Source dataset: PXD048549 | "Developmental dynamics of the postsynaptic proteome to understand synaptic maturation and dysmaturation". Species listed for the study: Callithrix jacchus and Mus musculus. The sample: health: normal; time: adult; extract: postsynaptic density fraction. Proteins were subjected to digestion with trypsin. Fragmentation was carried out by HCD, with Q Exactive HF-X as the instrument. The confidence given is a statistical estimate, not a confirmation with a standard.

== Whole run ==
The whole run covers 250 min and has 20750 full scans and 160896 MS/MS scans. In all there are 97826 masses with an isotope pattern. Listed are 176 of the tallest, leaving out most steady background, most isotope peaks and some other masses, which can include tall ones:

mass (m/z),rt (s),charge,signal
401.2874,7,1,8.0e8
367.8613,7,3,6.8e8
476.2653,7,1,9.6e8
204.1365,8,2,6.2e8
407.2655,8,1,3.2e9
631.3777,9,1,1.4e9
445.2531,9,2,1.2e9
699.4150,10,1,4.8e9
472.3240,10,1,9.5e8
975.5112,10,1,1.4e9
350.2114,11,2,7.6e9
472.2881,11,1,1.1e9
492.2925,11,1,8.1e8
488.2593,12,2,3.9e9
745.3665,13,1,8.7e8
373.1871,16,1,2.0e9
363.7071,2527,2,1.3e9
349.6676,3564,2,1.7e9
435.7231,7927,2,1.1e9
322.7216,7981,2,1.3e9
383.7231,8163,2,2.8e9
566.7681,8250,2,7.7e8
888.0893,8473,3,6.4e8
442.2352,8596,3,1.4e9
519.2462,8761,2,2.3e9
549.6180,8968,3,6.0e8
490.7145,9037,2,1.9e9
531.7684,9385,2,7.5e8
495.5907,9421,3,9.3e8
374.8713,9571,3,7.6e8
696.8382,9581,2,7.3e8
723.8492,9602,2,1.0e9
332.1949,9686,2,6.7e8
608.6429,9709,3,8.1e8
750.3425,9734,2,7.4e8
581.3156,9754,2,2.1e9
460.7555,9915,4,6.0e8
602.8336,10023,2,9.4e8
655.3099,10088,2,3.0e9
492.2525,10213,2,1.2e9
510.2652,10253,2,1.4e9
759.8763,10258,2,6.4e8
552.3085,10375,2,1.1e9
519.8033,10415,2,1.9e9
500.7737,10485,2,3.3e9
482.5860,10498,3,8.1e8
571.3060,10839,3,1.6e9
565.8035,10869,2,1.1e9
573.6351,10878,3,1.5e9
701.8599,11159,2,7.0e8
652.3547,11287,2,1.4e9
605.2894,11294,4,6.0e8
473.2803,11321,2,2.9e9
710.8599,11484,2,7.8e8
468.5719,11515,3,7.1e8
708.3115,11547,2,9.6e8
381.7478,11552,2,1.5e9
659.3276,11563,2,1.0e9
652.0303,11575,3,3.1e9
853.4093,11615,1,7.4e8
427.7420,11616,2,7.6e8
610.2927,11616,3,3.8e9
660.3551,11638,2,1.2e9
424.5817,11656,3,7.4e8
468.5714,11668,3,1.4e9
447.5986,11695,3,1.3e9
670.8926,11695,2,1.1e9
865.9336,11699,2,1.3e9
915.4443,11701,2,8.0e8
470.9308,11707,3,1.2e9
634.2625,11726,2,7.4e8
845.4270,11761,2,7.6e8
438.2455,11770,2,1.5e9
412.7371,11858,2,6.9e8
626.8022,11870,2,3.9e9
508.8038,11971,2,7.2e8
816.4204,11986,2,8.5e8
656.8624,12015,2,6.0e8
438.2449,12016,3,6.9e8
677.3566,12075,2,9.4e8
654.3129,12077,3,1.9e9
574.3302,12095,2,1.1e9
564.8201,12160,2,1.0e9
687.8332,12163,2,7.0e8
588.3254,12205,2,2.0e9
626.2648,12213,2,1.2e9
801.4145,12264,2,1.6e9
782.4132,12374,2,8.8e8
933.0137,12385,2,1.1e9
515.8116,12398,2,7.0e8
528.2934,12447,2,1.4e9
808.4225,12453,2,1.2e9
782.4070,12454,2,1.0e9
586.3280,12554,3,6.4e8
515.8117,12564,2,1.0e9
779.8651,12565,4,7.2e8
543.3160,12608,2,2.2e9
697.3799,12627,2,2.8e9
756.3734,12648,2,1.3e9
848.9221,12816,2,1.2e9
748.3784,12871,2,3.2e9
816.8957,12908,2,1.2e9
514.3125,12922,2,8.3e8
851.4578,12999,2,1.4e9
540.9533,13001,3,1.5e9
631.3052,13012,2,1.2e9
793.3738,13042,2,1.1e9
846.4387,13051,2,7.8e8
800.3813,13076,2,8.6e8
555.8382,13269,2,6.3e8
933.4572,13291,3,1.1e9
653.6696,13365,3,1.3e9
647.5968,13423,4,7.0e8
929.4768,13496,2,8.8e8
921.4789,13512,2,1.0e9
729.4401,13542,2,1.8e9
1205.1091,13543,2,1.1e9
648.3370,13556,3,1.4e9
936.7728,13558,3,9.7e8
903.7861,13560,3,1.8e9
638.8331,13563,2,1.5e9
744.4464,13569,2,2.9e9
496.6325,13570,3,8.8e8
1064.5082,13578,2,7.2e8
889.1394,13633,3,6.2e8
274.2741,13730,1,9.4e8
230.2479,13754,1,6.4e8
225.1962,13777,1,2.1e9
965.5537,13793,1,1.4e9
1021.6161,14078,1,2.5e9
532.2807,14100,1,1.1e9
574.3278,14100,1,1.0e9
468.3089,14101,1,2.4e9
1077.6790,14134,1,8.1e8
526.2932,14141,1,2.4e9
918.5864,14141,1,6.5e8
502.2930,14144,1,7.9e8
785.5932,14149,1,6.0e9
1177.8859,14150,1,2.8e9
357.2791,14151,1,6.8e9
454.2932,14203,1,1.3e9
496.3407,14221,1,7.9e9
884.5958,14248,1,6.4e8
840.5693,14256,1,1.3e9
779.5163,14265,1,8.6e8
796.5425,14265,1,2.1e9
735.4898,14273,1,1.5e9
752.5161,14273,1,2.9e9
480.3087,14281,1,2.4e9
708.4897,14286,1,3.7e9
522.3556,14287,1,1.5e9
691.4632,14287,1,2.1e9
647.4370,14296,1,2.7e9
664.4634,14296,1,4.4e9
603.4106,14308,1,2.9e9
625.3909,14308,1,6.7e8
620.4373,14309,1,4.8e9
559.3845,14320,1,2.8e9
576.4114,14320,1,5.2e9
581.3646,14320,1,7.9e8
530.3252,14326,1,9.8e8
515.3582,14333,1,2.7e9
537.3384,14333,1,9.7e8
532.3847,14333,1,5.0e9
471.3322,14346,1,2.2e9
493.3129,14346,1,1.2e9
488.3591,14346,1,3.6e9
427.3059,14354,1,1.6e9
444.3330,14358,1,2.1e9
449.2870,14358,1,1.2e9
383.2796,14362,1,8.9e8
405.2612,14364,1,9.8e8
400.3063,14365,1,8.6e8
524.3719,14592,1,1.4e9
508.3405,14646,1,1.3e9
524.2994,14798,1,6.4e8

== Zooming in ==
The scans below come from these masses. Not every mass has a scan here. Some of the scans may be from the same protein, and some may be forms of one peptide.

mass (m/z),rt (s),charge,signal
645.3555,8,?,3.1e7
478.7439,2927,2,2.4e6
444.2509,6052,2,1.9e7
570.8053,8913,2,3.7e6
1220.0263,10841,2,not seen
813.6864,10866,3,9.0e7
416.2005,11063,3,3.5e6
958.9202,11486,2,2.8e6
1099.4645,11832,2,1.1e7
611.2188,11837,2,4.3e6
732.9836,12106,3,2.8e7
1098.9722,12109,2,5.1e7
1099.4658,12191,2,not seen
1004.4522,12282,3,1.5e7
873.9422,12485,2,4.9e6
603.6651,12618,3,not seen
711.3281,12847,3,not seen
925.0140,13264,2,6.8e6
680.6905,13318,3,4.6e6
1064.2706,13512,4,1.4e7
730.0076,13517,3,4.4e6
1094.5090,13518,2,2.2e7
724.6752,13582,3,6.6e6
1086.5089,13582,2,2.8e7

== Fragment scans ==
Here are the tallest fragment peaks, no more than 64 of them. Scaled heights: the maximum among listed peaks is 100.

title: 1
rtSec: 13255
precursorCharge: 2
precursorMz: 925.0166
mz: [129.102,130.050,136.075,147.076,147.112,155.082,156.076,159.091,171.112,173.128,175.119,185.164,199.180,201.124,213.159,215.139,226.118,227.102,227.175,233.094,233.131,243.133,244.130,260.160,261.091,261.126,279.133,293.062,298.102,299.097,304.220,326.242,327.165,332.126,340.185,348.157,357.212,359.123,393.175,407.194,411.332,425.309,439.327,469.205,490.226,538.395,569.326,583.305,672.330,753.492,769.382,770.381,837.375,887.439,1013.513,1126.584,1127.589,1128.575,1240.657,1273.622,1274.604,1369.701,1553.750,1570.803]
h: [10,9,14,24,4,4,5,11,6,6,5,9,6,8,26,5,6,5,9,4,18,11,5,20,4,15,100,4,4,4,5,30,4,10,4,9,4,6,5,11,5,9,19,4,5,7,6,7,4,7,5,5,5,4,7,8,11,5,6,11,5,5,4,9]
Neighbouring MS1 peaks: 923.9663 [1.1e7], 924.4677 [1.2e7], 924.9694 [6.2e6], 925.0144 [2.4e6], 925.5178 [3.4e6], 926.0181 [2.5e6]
Best candidate: VIILVNTPTQYSIM[Oxidation]IQ
Probability correct: 99%
Alternative assignments: none close
From: Opioid binding protein/cell adhesion molecule like (OPCML, U3FAE9)
Annotated peaks:
  147.076 y1
  260.160 y2
  407.194 y3
  213.159 b2
  326.242 b3
  439.327 b4
  538.395 b5
  753.492 b7
  130.050 y1-NH3
  243.133 y2-NH3
  185.164 a2
  411.332 a4
  327.165 int(PTQ)
  348.157 int(SIM[Oxidation])
  393.175 int(TQY)
  490.226 int(PTQY)
  136.075 imm Y

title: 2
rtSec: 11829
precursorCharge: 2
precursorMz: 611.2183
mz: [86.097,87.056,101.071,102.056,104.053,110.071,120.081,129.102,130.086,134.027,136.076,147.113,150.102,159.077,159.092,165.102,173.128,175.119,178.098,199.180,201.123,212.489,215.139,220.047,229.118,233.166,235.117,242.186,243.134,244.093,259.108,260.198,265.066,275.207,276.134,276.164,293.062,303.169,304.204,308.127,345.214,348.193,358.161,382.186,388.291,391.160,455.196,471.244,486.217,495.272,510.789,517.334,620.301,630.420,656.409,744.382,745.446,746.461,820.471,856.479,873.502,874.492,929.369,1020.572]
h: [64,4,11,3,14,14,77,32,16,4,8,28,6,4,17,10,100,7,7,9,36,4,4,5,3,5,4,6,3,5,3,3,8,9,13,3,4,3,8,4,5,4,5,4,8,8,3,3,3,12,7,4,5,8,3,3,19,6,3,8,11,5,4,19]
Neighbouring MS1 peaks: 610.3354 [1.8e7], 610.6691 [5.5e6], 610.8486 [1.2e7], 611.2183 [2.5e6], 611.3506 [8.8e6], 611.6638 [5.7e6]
Best candidate: MC[Carboxymethyl]C[Carboxymethyl]ELAFC[Carboxymethyl]K
Probability correct: 98%
Alternative assignments: none close
From: RAS protein activator like 2 (RASAL2, A0A8I4A6E0)
Annotated peaks:
  147.113 y1
  308.127 y2
  455.196 y3
  929.369 y7
  293.062 b2
  129.102 y1-H2O
  130.086 y1-NH3
  265.066 a2
  86.097 imm L/I
  102.056 imm E
  104.053 imm M
  120.081 imm F

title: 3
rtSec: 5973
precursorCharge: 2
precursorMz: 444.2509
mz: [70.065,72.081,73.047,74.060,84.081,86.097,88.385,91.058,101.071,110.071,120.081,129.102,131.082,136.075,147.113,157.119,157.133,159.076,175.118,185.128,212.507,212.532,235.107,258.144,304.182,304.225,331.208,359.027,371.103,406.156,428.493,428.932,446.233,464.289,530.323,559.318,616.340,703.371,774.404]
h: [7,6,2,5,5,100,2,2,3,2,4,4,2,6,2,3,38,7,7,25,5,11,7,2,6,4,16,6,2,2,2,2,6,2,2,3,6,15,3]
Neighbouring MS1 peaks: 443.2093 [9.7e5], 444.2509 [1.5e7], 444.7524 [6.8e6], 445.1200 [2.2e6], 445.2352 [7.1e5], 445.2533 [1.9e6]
Best candidate: LASGLDGVR
Probability correct: 99%
Alternative assignments: none close
From: Opioid binding protein/cell adhesion molecule like (OPCML, U3FAE9)
Annotated peaks:
  175.118 y1
  331.208 y3
  446.233 y4
  559.318 y5
  616.340 y6
  703.371 y7
  774.404 y8
  185.128 b2
  157.133 a2
  131.082 int(AS-CO)
  159.076 int(AS)
  258.144 int(SGL)
  72.081 imm V
  86.097 imm L/I

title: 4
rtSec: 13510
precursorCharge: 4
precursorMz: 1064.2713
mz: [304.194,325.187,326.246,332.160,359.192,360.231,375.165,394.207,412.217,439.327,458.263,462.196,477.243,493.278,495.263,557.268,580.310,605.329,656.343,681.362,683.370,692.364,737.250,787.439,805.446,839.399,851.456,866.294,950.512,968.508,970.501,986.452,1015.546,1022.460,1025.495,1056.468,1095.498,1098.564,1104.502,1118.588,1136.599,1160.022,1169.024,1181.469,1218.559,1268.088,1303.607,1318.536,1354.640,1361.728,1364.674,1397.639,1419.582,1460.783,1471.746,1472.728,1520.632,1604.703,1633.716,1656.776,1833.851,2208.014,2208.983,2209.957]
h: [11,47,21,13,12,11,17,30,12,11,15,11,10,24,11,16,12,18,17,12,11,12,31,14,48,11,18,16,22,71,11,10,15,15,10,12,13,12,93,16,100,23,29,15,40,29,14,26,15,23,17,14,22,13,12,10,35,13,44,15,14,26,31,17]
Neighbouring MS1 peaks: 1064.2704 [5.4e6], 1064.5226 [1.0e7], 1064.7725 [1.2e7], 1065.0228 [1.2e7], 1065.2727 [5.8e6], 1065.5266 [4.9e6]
Best candidate: VIILVNTPTQYSIMIQNVDVYDEGPYTC[Carboxymethyl]SVQTDNHPK via the M+1 peak
Probability correct: 55%
Alternative assignments: none close
From: Opioid binding protein/cell adhesion molecule like (OPCML, U3FAE9), if the peptide is right
Annotated peaks:
  495.263 y4
  839.399 y7
  1025.495 y9
  1604.703 y14
  326.246 b3
  439.327 b4

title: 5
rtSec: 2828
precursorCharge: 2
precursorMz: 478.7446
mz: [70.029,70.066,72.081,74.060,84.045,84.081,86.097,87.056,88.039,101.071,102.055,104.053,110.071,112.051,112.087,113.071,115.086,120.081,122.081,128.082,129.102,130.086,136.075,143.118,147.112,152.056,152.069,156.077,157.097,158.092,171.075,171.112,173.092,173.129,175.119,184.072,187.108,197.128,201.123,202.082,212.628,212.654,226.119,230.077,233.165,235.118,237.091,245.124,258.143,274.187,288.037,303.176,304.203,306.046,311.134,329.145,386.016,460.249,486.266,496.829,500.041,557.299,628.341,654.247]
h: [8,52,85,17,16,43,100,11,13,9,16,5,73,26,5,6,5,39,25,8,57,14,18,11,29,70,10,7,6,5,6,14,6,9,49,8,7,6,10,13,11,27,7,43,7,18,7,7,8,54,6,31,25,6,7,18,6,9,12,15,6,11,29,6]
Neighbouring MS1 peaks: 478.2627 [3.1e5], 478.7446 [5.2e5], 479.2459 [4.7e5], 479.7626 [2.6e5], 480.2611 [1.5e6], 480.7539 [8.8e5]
Best candidate: NDVAAPDVR
Probability correct: 99%
Alternative assignments: none close
From: Opioid binding protein/cell adhesion molecule like (OPCML, U3FAE9)
Annotated peaks:
  175.119 y1
  274.187 y2
  486.266 y4
  557.299 y5
  628.341 y6
  230.077 b2
  329.145 b3
  158.092 y1-NH3
  311.134 b3-H2O
  87.056 a1
  202.082 a2
  70.066 imm P
  72.081 imm V
  88.039 imm D
  112.087 imm R-NH3

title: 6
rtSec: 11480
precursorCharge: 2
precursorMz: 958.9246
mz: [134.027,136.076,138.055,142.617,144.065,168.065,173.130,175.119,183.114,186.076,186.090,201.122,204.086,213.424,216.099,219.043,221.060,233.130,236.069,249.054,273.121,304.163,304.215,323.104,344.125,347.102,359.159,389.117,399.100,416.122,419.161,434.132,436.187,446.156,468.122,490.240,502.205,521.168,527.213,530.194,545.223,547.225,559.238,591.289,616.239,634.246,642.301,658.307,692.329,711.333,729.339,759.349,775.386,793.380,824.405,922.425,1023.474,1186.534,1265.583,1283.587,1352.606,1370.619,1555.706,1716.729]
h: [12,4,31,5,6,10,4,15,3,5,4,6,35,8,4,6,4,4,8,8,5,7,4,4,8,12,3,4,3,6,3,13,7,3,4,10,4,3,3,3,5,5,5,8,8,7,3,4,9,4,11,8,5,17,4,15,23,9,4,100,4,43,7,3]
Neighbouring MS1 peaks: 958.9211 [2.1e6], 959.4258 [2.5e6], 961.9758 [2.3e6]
Best candidate: LSC[Carboxymethyl]GQSPYTETTTWER
Probability correct: 99%
Alternative assignments: none close
From: RAS protein activator like 2 (RASAL2, A0A8I4A6E0)
Annotated peaks:
  175.119 y1
  304.163 y2
  490.240 y3
  591.289 y4
  692.329 y5
  793.380 y6
  922.425 y7
  1023.474 y8
  1186.534 y9
  1283.587 y10
  642.301 y10^2+
  1370.619 y11
  1555.706 y13
  1716.729 y14
  201.122 b2
  419.161 b4
  547.225 b5
  634.246 b6
  775.386 y6-H2O
  1265.583 y10-H2O
  1352.606 y11-H2O
  183.114 b2-H2O
  344.125 b3-H2O
  530.194 b5-NH3
  616.239 b6-H2O
  173.130 a2
  216.099 int(QS)
  219.043 int(C[Carboxymethyl]G)
  221.060 int(SC[Carboxymethyl]-CO)
  249.054 int(SC[Carboxymethyl])
  273.121 int(GQS)
  347.102 int(C[Carboxymethyl]GQ)
  434.132 int(SC[Carboxymethyl]GQ)
  136.076 imm Y

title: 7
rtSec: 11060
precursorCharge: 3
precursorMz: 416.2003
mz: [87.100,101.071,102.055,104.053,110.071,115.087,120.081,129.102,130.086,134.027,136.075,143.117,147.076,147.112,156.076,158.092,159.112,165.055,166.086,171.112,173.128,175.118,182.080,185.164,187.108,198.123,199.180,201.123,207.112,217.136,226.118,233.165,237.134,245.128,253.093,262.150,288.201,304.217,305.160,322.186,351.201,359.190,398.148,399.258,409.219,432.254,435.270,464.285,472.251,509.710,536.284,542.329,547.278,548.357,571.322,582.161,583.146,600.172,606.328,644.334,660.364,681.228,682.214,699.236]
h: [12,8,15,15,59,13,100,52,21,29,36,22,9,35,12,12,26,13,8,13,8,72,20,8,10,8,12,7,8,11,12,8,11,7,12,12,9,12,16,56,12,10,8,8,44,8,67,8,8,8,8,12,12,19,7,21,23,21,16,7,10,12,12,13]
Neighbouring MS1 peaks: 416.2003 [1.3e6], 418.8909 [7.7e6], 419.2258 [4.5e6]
Best candidate: C[Carboxymethyl]GEHDVLIFR
Probability correct: 99%
Alternative assignments: none close
From: RAS protein activator like 2 (RASAL2, A0A8I4A6E0)
Annotated peaks:
  175.118 y1
  322.186 y2
  435.270 y3
  548.357 y4
  600.172 b5
  699.236 b6
  158.092 y1-NH3
  305.160 y2-NH3
  582.161 b5-H2O
  681.228 b6-H2O
  134.027 a1
  253.093 int(HD)
  102.055 imm E
  110.071 imm H
  120.081 imm F

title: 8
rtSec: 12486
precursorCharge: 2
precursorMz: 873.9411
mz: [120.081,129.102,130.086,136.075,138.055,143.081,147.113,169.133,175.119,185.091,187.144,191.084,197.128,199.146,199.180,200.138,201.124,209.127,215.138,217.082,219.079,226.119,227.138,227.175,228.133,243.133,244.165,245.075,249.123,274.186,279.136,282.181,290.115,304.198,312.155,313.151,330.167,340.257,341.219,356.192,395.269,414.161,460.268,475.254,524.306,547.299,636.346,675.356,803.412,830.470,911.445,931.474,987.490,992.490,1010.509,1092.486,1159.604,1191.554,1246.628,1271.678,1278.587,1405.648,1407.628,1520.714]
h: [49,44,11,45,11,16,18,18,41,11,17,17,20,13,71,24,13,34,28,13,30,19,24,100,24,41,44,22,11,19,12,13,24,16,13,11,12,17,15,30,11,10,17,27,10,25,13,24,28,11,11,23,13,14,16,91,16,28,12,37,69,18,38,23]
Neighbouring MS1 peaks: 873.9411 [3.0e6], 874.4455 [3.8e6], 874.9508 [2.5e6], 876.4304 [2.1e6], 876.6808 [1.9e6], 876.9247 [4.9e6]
Best candidate: ILLESVC[Carboxymethyl]QQQSWVR
Probability correct: 90%
Alternative assignments: none close
From: RAS protein activator like 2 (RASAL2, A0A8I4A6E0)
Annotated peaks:
  175.119 y1
  274.186 y2
  460.268 y3
  547.299 y4
  675.356 y5
  803.412 y6
  931.474 y7
  1092.486 y8
  1191.554 y9
  1278.587 y10
  1407.628 y11
  1520.714 y12
  227.175 b2
  340.257 b3
  199.180 a2
  312.155 int(LES-H2O)
  330.167 int(LES)

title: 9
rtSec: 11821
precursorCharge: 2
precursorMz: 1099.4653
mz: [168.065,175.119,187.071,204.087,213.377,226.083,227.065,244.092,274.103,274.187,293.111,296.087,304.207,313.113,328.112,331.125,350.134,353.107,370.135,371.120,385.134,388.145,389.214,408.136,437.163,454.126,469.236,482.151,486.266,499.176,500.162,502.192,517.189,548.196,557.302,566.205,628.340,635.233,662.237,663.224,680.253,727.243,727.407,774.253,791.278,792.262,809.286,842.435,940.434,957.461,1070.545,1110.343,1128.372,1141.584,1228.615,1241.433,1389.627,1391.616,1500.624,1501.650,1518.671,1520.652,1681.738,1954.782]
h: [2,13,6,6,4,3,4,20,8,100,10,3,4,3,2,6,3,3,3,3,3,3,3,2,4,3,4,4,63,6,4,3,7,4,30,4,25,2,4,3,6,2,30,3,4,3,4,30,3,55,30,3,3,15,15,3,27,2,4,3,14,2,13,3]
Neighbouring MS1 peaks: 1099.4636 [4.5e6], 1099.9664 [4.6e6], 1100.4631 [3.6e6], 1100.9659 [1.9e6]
Relative to scan 5, the neutral mass is about 1241.44 Da heavier. The peaks in common include scan 5's y1, y2, y4, y5 and y6.
Best candidate: DQSGEYEC[Carboxymethyl]SALN[Deamidated]DVAAPDVR
Probability correct: 99%
Alternative assignments: none close
From: Opioid binding protein/cell adhesion molecule like (OPCML, U3FAE9)
Annotated peaks:
  175.119 y1
  274.187 y2
  389.214 y3
  486.266 y4
  557.302 y5
  628.340 y6
  727.407 y7
  842.435 y8
  957.461 y9
  1070.545 y10
  1141.584 y11
  1228.615 y12
  1389.627 y13
  1518.671 y14
  1681.738 y15
  244.092 b2
  331.125 b3
  388.145 b4
  517.189 b5
  680.253 b6
  809.286 b7
  1128.372 b10
  469.236 y4-NH3
  940.434 y9-NH3
  1501.650 y14-NH3
  226.083 b2-H2O
  227.065 b2-NH3
  313.113 b3-H2O
  370.135 b4-H2O
  371.120 b4-NH3
  499.176 b5-H2O
  500.162 b5-NH3
  662.237 b6-H2O
  663.224 b6-NH3
  791.278 b7-H2O
  792.262 b7-NH3
  187.071 int(GE)
  274.103 int(SGE)
  293.111 int(EY)
  350.134 int(GEY)
  437.163 int(SGEY)
  454.126 int(YEC[Carboxymethyl])

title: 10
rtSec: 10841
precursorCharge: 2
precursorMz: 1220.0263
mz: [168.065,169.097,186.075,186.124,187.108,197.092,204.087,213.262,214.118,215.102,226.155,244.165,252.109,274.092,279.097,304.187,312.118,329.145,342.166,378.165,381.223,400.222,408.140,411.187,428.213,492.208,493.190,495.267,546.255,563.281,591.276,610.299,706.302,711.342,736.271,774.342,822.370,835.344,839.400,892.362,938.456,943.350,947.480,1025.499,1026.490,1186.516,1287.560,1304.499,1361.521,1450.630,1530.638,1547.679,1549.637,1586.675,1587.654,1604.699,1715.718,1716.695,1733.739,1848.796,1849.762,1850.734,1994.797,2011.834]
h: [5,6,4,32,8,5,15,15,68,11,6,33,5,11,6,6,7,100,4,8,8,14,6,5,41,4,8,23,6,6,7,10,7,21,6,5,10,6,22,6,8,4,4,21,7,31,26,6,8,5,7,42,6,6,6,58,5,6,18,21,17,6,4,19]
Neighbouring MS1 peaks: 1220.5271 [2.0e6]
Best candidate: NVDVYDEGPYTC[Carboxymethyl]SVQTDNHPK
Probability correct: 99%
Alternative assignments: none close
From: Opioid binding protein/cell adhesion molecule like (OPCML, U3FAE9)
Annotated peaks:
  244.165 y2
  381.223 y3
  495.267 y4
  610.299 y5
  711.342 y6
  839.400 y7
  1025.499 y9
  1186.516 y10
  1287.560 y11
  1450.630 y12
  1547.679 y13
  774.342 y13^2+
  1604.699 y14
  1733.739 y15
  2011.834 y17
  214.118 b2
  329.145 b3
  428.213 b4
  591.276 b5
  706.302 b6
  835.344 b7
  892.362 b8
  226.155 y2-H2O
  822.370 y7-NH3
  1530.638 y13-NH3
  1586.675 y14-H2O
  1715.718 y15-H2O
  1994.797 y17-NH3
  197.092 b2-NH3
  312.118 b3-NH3
  411.187 b4-NH3
  186.124 a2
  400.222 a4
  563.281 a5
  169.097 int(SV-H2O)
  187.108 int(SV)
  215.102 int(VD)
  252.109 int(NH)
  279.097 int(YD)
  378.165 int(DVY)
  408.140 int(YDE)
  493.190 int(DVYD)

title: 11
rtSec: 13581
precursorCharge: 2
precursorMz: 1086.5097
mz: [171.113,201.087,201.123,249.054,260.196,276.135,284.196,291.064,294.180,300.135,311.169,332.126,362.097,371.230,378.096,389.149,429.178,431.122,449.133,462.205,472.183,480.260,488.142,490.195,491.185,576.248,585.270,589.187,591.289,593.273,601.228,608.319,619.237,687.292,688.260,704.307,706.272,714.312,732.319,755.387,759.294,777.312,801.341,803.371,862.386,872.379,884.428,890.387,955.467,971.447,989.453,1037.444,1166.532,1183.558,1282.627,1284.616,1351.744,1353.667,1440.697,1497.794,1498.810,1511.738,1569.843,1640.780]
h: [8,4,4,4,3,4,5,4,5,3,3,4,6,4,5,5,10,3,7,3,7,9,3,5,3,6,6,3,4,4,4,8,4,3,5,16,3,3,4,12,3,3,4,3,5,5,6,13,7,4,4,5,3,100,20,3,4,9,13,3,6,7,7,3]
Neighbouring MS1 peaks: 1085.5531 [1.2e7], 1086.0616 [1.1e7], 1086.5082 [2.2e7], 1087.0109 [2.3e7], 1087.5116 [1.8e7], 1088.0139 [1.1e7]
Best candidate: GILSC[Carboxymethyl]EASAVPMAEFQWFK
Probability correct: 99%
Alternative assignments: none close
From: Opioid binding protein/cell adhesion molecule like (OPCML, U3FAE9)
Annotated peaks:
  294.180 y2
  480.260 y3
  608.319 y4
  755.387 y5
  884.428 y6
  955.467 y7
  1183.558 y9
  1282.627 y10
  1353.667 y11
  1440.697 y12
  1511.738 y13
  1640.780 y14
  171.113 b2
  284.196 b3
  371.230 b4
  732.319 b7
  890.387 b9
  989.453 b10
  591.289 y4-NH3
  1166.532 y9-NH3
  714.312 b7-H2O
  801.341 b8-H2O
  872.379 b9-H2O
  971.447 b10-H2O
  201.087 int(EA)
  201.123 int(LS)
  249.054 int(SC[Carboxymethyl])
  276.135 int(FQ)
  291.064 int(C[Carboxymethyl]E)
  300.135 int(PMA)
  332.126 int(MAE)
  378.096 int(SC[Carboxymethyl]E)
  429.178 int(PMAE)
  449.133 int(SC[Carboxymethyl]EA)
  576.248 int(PMAEF)
  704.307 int(PMAEFQ)

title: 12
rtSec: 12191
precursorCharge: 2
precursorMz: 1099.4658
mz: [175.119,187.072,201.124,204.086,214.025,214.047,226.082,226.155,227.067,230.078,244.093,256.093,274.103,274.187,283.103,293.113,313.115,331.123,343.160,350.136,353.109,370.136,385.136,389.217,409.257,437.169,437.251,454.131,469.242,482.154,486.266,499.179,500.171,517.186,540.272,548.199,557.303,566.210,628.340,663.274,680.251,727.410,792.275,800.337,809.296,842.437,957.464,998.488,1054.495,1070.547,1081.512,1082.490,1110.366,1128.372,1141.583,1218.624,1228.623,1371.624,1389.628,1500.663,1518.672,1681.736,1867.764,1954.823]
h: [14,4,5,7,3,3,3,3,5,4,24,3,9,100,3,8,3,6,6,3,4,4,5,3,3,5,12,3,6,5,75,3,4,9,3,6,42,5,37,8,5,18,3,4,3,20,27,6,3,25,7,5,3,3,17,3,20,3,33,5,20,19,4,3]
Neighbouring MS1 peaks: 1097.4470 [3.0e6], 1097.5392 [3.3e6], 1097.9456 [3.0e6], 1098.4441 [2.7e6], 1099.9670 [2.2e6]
Same precursor as scan 9, but 6 min later. The peaks in common include that scan's y8, y9, y10, y11, y12, y13, y14 and y15.
Best candidate: DQSGEYEC[Carboxymethyl]SALN[Deamidated]DVAAPDVR
Probability correct: 99%
Alternative assignments: none close
From: Opioid binding protein/cell adhesion molecule like (OPCML, U3FAE9)
Annotated peaks:
  175.119 y1
  274.187 y2
  389.217 y3
  486.266 y4
  557.303 y5
  628.340 y6
  727.410 y7
  842.437 y8
  957.464 y9
  1070.547 y10
  1141.583 y11
  1228.623 y12
  1389.628 y13
  1518.672 y14
  1681.736 y15
  1954.823 y18
  244.093 b2
  331.123 b3
  517.186 b5
  680.251 b6
  809.296 b7
  1128.372 b10
  469.242 y4-NH3
  540.272 y5-NH3
  1371.624 y13-H2O
  1500.663 y14-H2O
  226.082 b2-H2O
  227.067 b2-NH3
  313.115 b3-H2O
  370.136 b4-H2O
  499.179 b5-H2O
  1110.366 b10-H2O
  187.072 int(GE)
  256.093 int(SGE-H2O)
  274.103 int(SGE)
  293.113 int(EY)
  350.136 int(GEY)
  437.169 int(SGEY)
  454.131 int(YEC[Carboxymethyl])

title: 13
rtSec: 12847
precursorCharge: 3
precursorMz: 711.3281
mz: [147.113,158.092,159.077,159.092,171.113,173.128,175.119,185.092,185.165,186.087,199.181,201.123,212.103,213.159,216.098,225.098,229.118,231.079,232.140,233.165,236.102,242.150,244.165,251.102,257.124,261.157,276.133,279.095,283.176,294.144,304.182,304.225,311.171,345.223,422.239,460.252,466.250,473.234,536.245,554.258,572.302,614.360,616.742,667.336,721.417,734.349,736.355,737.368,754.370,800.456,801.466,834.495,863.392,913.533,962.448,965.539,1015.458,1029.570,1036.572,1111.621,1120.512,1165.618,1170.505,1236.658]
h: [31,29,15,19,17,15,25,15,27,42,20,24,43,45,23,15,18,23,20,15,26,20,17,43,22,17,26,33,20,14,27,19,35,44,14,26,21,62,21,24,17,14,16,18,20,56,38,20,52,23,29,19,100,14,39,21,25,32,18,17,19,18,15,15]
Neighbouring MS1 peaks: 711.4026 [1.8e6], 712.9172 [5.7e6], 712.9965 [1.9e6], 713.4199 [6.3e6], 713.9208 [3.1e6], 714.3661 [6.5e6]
Best candidate: SHESLLSPC[Carboxymethyl]SAVEC[Carboxymethyl]LDLGR
Probability correct: 99%
Alternative assignments: none close
From: RAS protein activator like 2 (RASAL2, A0A8I4A6E0)
Annotated peaks:
  175.119 y1
  232.140 y2
  345.223 y3
  460.252 y4
  734.349 y6
  863.392 y7
  962.448 y8
  225.098 b2
  554.258 b5
  667.336 b6
  754.370 b7
  1170.505 b11
  158.092 y1-NH3
  536.245 b5-H2O
  736.355 b7-H2O

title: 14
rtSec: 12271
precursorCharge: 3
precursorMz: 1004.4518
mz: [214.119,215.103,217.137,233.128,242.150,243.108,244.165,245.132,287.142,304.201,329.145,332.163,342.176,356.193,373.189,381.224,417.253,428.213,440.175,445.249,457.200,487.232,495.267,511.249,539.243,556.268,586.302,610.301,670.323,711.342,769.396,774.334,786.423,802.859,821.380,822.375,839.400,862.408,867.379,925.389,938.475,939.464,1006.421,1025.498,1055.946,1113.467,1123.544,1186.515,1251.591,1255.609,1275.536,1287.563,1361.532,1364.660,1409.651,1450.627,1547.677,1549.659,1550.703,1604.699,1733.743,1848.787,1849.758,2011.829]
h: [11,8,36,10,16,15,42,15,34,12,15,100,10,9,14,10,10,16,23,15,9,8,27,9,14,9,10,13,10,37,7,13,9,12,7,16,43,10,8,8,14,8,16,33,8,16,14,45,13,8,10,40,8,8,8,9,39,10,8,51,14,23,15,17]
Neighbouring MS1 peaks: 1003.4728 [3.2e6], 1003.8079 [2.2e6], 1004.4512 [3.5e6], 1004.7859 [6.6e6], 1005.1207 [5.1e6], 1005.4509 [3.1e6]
Compared with scan 10, the neutral mass is about 572.30 Da heavier. The peaks in common include scan 10's y9, y10, y11, y12, y13, y14, y15 and y17. Moved by the same mass: that scan's b2 to 786.423 (b7 here).
Best candidate: SIMIQNVDVYDEGPYTC[Carboxymethyl]SVQTDNHPK
Probability correct: 99%
Alternative assignments: none close
From: Opioid binding protein/cell adhesion molecule like (OPCML, U3FAE9)
Annotated peaks:
  244.165 y2
  381.224 y3
  495.267 y4
  610.301 y5
  711.342 y6
  839.400 y7
  938.475 y8
  1025.498 y9
  1186.515 y10
  1287.563 y11
  1450.627 y12
  1547.677 y13
  1604.699 y14
  802.859 y14^2+
  1733.743 y15
  867.379 y15^2+
  1848.787 y16
  2011.829 y17
  1006.421 y17^2+
  1055.946 y18^2+
  1113.467 y19^2+
  332.163 b3
  445.249 b4
  786.423 b7
  822.375 y7-NH3
  1275.536 y22-NH3^2+
  670.323 b6-NH3
  769.396 b7-NH3
  417.253 a4
  214.119 int(NV)
  215.103 int(VD)
  217.137 int(IM-CO)
  242.150 int(IQ)
  243.108 int(QN)
  245.132 int(IM)
  329.145 int(NVD)
  342.176 int(QNV)
  356.193 int(IQN)
  373.189 int(MIQ)
  428.213 int(NVDV)
  487.232 int(MIQN)

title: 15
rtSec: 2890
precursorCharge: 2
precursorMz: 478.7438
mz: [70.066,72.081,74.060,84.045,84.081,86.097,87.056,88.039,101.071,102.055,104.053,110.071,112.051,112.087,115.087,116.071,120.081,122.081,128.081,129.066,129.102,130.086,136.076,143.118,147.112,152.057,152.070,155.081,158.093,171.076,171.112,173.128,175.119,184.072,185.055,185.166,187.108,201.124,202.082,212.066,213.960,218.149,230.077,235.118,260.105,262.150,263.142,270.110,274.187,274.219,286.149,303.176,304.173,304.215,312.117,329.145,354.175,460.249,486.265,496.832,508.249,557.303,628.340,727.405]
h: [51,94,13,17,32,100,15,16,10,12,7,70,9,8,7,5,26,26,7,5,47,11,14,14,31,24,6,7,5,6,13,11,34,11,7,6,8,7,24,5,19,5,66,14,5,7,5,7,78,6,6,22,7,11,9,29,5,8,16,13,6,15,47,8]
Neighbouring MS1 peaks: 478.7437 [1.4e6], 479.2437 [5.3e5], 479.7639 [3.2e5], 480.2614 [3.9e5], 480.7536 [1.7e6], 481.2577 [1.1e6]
The same precursor as scan 5. The peaks in common include scan 5's b2, b3, y1, y2, y4, y5 and y6.
Best candidate: NDVAAPDVR
Probability correct: 99%
Alternative assignments: none close
From: Opioid binding protein/cell adhesion molecule like (OPCML, U3FAE9)
Annotated peaks:
  175.119 y1
  274.187 y2
  486.265 y4
  557.303 y5
  628.340 y6
  727.405 y7
  230.077 b2
  329.145 b3
  158.093 y1-NH3
  212.066 b2-H2O
  312.117 b3-NH3
  87.056 a1
  202.082 a2
  143.118 int(VA-CO)
  171.112 int(VA)
  70.066 imm P
  72.081 imm V
  88.039 imm D
  112.087 imm R-NH3

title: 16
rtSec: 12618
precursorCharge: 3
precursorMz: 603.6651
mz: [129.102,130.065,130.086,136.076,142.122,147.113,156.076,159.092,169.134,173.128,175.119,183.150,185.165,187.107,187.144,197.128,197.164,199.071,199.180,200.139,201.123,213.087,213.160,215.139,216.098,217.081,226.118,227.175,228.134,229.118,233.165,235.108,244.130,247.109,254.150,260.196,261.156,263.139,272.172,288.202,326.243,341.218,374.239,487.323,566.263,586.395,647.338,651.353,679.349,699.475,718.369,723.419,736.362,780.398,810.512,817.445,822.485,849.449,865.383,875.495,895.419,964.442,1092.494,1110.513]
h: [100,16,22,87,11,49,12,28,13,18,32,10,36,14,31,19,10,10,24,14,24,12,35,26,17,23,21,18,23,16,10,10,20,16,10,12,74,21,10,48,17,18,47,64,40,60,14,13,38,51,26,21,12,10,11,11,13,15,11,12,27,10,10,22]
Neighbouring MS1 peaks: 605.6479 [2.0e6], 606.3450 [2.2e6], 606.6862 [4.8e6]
Best candidate: KYC[Carboxymethyl]ILTDSQLVLLNK
Probability correct: 99%
Alternative assignments: none close
From: RAS protein activator like 2 (RASAL2, A0A8I4A6E0)
Annotated peaks:
  147.113 y1
  261.156 y2
  374.239 y3
  487.323 y4
  586.395 y5
  699.475 y6
  566.263 b4
  679.349 b5
  780.398 b6
  895.419 b7
  1110.513 b9
  129.102 y1-H2O
  130.086 y1-NH3
  244.130 y2-NH3
  810.512 y7-NH3
  964.442 b8-H2O
  1092.494 b9-H2O
  651.353 a5
  185.165 int(LV-CO)
  187.144 int(LT-CO)
  197.128 int(LT-H2O)
  199.071 int(TD-H2O)
  199.180 int(IL-CO)
  200.139 int(LN-CO)
  213.160 int(LV)
  215.139 int(LT)
  216.098 int(SQ)
  217.081 int(TD)
  227.175 int(IL)
  228.134 int(LN)
  326.243 int(LVL)
  341.218 int(QLV)
  136.076 imm Y

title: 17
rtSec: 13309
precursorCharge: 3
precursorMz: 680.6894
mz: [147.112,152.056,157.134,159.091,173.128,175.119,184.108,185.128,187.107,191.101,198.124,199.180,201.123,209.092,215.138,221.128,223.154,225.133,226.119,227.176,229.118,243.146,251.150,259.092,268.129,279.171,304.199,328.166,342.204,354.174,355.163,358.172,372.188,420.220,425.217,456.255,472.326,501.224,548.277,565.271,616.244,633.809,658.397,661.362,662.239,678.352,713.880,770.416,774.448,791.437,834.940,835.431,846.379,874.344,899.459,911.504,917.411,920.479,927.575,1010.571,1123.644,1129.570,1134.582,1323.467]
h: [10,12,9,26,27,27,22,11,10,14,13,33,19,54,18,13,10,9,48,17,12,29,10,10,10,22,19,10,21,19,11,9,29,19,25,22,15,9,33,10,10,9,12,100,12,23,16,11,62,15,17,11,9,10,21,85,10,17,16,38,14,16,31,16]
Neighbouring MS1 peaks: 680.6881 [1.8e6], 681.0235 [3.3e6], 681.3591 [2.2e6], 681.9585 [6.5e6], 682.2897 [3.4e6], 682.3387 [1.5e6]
Best candidate: NKEELAC[Carboxymethyl]ALVHILQSTGR
Probability correct: 99%
Alternative assignments: none close
From: RAS protein activator like 2 (RASAL2, A0A8I4A6E0)
Annotated peaks:
  175.119 y1
  420.220 y4
  548.277 y5
  661.362 y6
  774.448 y7
  911.504 y8
  456.255 y8^2+
  1010.571 y9
  1123.644 y10
  678.352 y12^2+
  713.880 y13^2+
  770.416 y14^2+
  834.940 y15^2+
  899.459 y16^2+
  243.146 b2
  372.188 b3
  501.224 b4
  917.411 b8
  1129.570 b10
  565.271 b10^2+
  633.809 b11^2+
  225.133 b2-H2O
  226.119 b2-NH3
  354.174 b3-H2O
  355.163 b3-NH3
  157.134 int(LA-CO)
  185.128 int(LA)
  199.180 int(IL-CO)
  223.154 int(HI-CO)
  227.176 int(IL)
  251.150 int(HI)
  259.092 int(EE)

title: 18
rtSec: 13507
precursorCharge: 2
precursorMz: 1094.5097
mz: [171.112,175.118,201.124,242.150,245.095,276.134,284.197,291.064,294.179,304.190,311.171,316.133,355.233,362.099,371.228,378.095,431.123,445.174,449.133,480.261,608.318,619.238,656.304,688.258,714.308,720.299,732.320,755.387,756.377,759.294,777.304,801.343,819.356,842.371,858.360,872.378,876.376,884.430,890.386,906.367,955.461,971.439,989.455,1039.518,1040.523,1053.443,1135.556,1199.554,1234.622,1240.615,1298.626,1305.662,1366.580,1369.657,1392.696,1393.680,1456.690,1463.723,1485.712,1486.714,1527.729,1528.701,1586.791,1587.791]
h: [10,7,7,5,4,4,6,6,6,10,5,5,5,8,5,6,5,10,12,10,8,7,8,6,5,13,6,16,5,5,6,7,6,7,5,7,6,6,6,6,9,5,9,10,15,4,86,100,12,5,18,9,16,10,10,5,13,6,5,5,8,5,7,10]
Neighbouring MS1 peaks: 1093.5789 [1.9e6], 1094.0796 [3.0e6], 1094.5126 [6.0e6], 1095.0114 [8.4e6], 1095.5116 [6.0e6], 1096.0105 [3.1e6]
Against scan 11, this peptide measures about 16.00 Da heavier. Recurring here: scan 11's b9, b10, y2, y3, y4, y5, y6 and y7. Moved by the same mass: that scan's y9 to 1199.554, y10 to 1298.626, y11 to 1369.657, y12 to 1456.690, y13 to 1527.729.
Best candidate: GILSC[Carboxymethyl]EASAVPM[Oxidation]AEFQWFK
Probability correct: 99%
Alternative assignments: none close
From: Opioid binding protein/cell adhesion molecule like (OPCML, U3FAE9)
Annotated peaks:
  294.179 y2
  480.261 y3
  608.318 y4
  755.387 y5
  884.430 y6
  955.461 y7
  1199.554 y9
  1298.626 y10
  1369.657 y11
  1456.690 y12
  1527.729 y13
  171.112 b2
  284.197 b3
  371.228 b4
  732.320 b7
  819.356 b8
  890.386 b9
  989.455 b10
  1135.556 y9-CH4SO
  1234.622 y10-CH4SO
  1305.662 y11-CH4SO
  1392.696 y12-CH4SO
  1463.723 y13-CH4SO
  714.308 b7-H2O
  801.343 b8-H2O
  872.378 b9-H2O
  201.124 int(LS)
  245.095 int(PM[Oxidation])
  276.134 int(FQ)
  291.064 int(C[Carboxymethyl]E)
  316.133 int(PM[Oxidation]A)
  362.099 int(C[Carboxymethyl]EA)
  378.095 int(SC[Carboxymethyl]E)
  445.174 int(PM[Oxidation]AE)
  449.133 int(SC[Carboxymethyl]EA)
  720.299 int(PM[Oxidation]AEFQ)

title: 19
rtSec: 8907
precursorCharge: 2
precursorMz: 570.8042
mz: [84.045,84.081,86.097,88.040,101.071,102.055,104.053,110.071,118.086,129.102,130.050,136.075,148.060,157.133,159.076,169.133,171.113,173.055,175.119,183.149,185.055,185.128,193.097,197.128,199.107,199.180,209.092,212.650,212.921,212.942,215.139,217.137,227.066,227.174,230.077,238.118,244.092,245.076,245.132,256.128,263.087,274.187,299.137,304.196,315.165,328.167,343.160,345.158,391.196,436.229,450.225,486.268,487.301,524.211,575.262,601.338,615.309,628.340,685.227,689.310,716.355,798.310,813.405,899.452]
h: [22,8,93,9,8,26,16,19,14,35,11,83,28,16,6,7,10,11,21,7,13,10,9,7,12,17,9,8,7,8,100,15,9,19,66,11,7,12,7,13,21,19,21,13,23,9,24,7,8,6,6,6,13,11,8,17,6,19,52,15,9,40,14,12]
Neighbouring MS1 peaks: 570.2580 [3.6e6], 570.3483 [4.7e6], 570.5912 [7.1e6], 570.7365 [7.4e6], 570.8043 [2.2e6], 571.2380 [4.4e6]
Against scan 5, this peptide measures about 184.12 Da heavier. Shared peaks include that scan's y1, y2, y4 and y6.
Best candidate: ALNDVAAPDVR
Probability correct: 60%
Alternative assignments: none close
From: Opioid binding protein/cell adhesion molecule like (OPCML, U3FAE9), if the peptide is right
Annotated peaks:
  175.119 y1
  274.187 y2
  486.268 y4
  628.340 y6
  185.128 b2
  157.133 a2
  86.097 imm L/I
  88.040 imm D

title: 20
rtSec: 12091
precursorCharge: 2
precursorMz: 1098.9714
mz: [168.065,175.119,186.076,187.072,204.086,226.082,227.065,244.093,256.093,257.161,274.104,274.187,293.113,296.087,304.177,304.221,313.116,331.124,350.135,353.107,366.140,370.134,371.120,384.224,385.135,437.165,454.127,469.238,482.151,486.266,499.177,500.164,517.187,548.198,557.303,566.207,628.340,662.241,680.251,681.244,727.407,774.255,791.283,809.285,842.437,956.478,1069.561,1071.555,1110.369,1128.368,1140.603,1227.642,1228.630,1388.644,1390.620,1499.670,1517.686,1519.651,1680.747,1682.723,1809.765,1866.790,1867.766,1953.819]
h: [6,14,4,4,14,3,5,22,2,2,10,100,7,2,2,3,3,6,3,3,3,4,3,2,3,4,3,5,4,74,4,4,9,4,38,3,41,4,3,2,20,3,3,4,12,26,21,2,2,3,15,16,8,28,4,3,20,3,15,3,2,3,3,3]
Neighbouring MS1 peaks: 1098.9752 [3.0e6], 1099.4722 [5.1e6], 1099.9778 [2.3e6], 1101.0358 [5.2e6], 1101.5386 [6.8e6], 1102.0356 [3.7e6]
Compared with scan 9, the neutral mass is about 0.99 Da lighter. Recurring here: scan 9's b10, y1, y2, y4, y5, y6, y7 and y8. Shifted by that mass: scan 9's y9 to 956.478, y10 to 1069.561, y11 to 1140.603, y12 to 1227.642, y13 to 1388.644.
Best candidate: DQSGEYEC[Carboxymethyl]SALNDVAAPDVR
Probability correct: 99%
Alternative assignments: none close
From: Opioid binding protein/cell adhesion molecule like (OPCML, U3FAE9)
Annotated peaks:
  175.119 y1
  274.187 y2
  486.266 y4
  557.303 y5
  628.340 y6
  727.407 y7
  842.437 y8
  956.478 y9
  1069.561 y10
  1140.603 y11
  1227.642 y12
  1388.644 y13
  1517.686 y14
  1680.747 y15
  244.093 b2
  331.124 b3
  517.187 b5
  680.251 b6
  809.285 b7
  1128.368 b10
  257.161 y2-NH3
  469.238 y4-NH3
  1499.670 y14-H2O
  226.082 b2-H2O
  227.065 b2-NH3
  313.116 b3-H2O
  370.134 b4-H2O
  371.120 b4-NH3
  499.177 b5-H2O
  500.164 b5-NH3
  662.241 b6-H2O
  791.283 b7-H2O
  1110.369 b10-H2O
  187.072 int(GE)
  256.093 int(SGE-H2O)
  274.104 int(SGE)
  293.113 int(EY)
  350.135 int(GEY)
  437.165 int(SGEY)
  454.127 int(YEC[Carboxymethyl])

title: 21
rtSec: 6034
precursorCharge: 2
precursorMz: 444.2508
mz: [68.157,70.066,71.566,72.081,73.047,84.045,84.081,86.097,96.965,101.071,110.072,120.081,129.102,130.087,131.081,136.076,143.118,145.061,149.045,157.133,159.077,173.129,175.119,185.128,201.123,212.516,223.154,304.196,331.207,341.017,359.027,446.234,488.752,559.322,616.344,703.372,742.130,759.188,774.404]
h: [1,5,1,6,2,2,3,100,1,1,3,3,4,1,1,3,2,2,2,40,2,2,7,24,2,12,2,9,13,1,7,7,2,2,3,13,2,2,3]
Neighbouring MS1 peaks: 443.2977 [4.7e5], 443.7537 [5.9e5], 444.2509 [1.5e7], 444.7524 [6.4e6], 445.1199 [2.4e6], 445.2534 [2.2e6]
Same precursor as scan 3. Shared peaks include scan 3's b2, y1, y3, y4, y5, y6, y7 and y8.
Best candidate: LASGLDGVR
Probability correct: 99%
Alternative assignments: none close
From: Opioid binding protein/cell adhesion molecule like (OPCML, U3FAE9)
Annotated peaks:
  175.119 y1
  331.207 y3
  446.234 y4
  559.322 y5
  616.344 y6
  703.372 y7
  774.404 y8
  185.128 b2
  157.133 a2
  131.081 int(AS-CO)
  145.061 int(SG)
  159.077 int(AS)
  72.081 imm V
  86.097 imm L/I

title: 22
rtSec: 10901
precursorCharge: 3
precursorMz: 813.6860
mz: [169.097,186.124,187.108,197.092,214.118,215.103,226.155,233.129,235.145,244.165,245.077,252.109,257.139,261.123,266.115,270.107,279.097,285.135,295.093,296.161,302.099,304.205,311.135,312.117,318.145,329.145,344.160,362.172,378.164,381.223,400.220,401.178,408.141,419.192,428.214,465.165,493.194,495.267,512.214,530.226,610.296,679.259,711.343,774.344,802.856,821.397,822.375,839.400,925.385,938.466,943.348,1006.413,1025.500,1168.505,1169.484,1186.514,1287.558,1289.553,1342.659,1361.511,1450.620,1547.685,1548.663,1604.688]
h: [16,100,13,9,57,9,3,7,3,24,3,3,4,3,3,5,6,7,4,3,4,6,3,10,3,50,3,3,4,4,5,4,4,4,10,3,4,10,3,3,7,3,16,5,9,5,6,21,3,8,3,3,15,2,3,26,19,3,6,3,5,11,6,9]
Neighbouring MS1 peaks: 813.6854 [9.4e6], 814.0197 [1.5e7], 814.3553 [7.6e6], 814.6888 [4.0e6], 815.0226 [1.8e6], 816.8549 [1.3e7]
The same neutral mass as scan 10, at another charge. Shared peaks include scan 10's y7, y9, y10, y11, y12, y13, y13^2+ and y14.
Best candidate: NVDVYDEGPYTC[Carboxymethyl]SVQTDNHPK
Probability correct: 99%
Alternative assignments: none close
From: Opioid binding protein/cell adhesion molecule like (OPCML, U3FAE9)
Annotated peaks:
  244.165 y2
  381.223 y3
  495.267 y4
  610.296 y5
  711.343 y6
  839.400 y7
  938.466 y8
  1025.500 y9
  1186.514 y10
  1287.558 y11
  1450.620 y12
  1547.685 y13
  774.344 y13^2+
  1604.688 y14
  802.856 y14^2+
  1006.413 y17^2+
  214.118 b2
  329.145 b3
  428.214 b4
  226.155 y2-H2O
  821.397 y7-H2O
  822.375 y7-NH3
  1168.505 y10-H2O
  1169.484 y10-NH3
  197.092 b2-NH3
  311.135 b3-H2O
  312.117 b3-NH3
  186.124 a2
  400.220 a4
  169.097 int(SV-H2O)
  187.108 int(SV)
  215.103 int(VD)
  233.129 int(PY-CO)
  245.077 int(DE)
  252.109 int(NH)
  261.123 int(PY)
  279.097 int(YD)
  302.099 int(DEG)
  318.145 int(GPY)
  344.160 int(PYT-H2O)
  362.172 int(PYT)
  378.164 int(DVY)
  408.141 int(YDE)
  419.192 int(GPYT)
  465.165 int(YDEG)
  493.194 int(DVYD)

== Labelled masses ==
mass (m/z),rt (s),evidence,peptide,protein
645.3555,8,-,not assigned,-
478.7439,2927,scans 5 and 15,NDVAAPDVR,OPCML
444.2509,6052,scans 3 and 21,LASGLDGVR,OPCML
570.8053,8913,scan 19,ALNDVAAPDVR (uncertain),"OPCML, if the peptide is right"
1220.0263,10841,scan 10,NVDVYDEGPYTC[Carboxymethyl]SVQTDNHPK,OPCML
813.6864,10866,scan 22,NVDVYDEGPYTC[Carboxymethyl]SVQTDNHPK,OPCML
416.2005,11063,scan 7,C[Carboxymethyl]GEHDVLIFR,RASAL2
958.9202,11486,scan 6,LSC[Carboxymethyl]GQSPYTETTTWER,RASAL2
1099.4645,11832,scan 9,DQSGEYEC[Carboxymethyl]SALN[Deamidated]DVAAPDVR,OPCML
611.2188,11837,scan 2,MC[Carboxymethyl]C[Carboxymethyl]ELAFC[Carboxymethyl]K,RASAL2
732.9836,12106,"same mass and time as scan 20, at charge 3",DQSGEYEC[Carboxymethyl]SALNDVAAPDVR,OPCML
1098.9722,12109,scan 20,DQSGEYEC[Carboxymethyl]SALNDVAAPDVR,OPCML
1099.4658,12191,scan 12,DQSGEYEC[Carboxymethyl]SALN[Deamidated]DVAAPDVR,OPCML
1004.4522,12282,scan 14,SIMIQNVDVYDEGPYTC[Carboxymethyl]SVQTDNHPK,OPCML
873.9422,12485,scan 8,ILLESVC[Carboxymethyl]QQQSWVR,RASAL2
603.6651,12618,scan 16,KYC[Carboxymethyl]ILTDSQLVLLNK,RASAL2
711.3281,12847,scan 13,SHESLLSPC[Carboxymethyl]SAVEC[Carboxymethyl]LDLGR,RASAL2
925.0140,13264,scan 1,VIILVNTPTQYSIM[Oxidation]IQ,OPCML
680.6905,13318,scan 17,NKEELAC[Carboxymethyl]ALVHILQSTGR,RASAL2
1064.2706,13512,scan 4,VIILVNTPTQYSIMIQNVDVYDEGPYTC[Carboxymethyl]SVQTDNHPK via the M+1 peak (uncertain),"OPCML, if the peptide is right"
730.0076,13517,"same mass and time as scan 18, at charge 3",GILSC[Carboxymethyl]EASAVPM[Oxidation]AEFQWFK,OPCML
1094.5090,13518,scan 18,GILSC[Carboxymethyl]EASAVPM[Oxidation]AEFQWFK,OPCML
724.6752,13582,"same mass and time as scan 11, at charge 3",GILSC[Carboxymethyl]EASAVPMAEFQWFK,OPCML
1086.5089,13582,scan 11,GILSC[Carboxymethyl]EASAVPMAEFQWFK,OPCML

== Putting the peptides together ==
- Scans 1, 3, 5, 9, 10, 11, 12, 14, 15, 18, 20, 21 and 22: 7 peptides of Opioid binding protein/cell adhesion molecule like (OPCML, U3FAE9). These scans cover residues 88-124, 195-214, 240-258 and 263-271 of its 354 residues. Scans 4 and 19 may belong here too.
- Scans 2, 6, 7, 8, 13, 16 and 17: 7 peptides of RAS protein activator like 2 (RASAL2, A0A8I4A6E0). These scans cover residues 52-65, 77-107, 237-255, 475-492, 508-517 and 577-585 of its 1287 residues.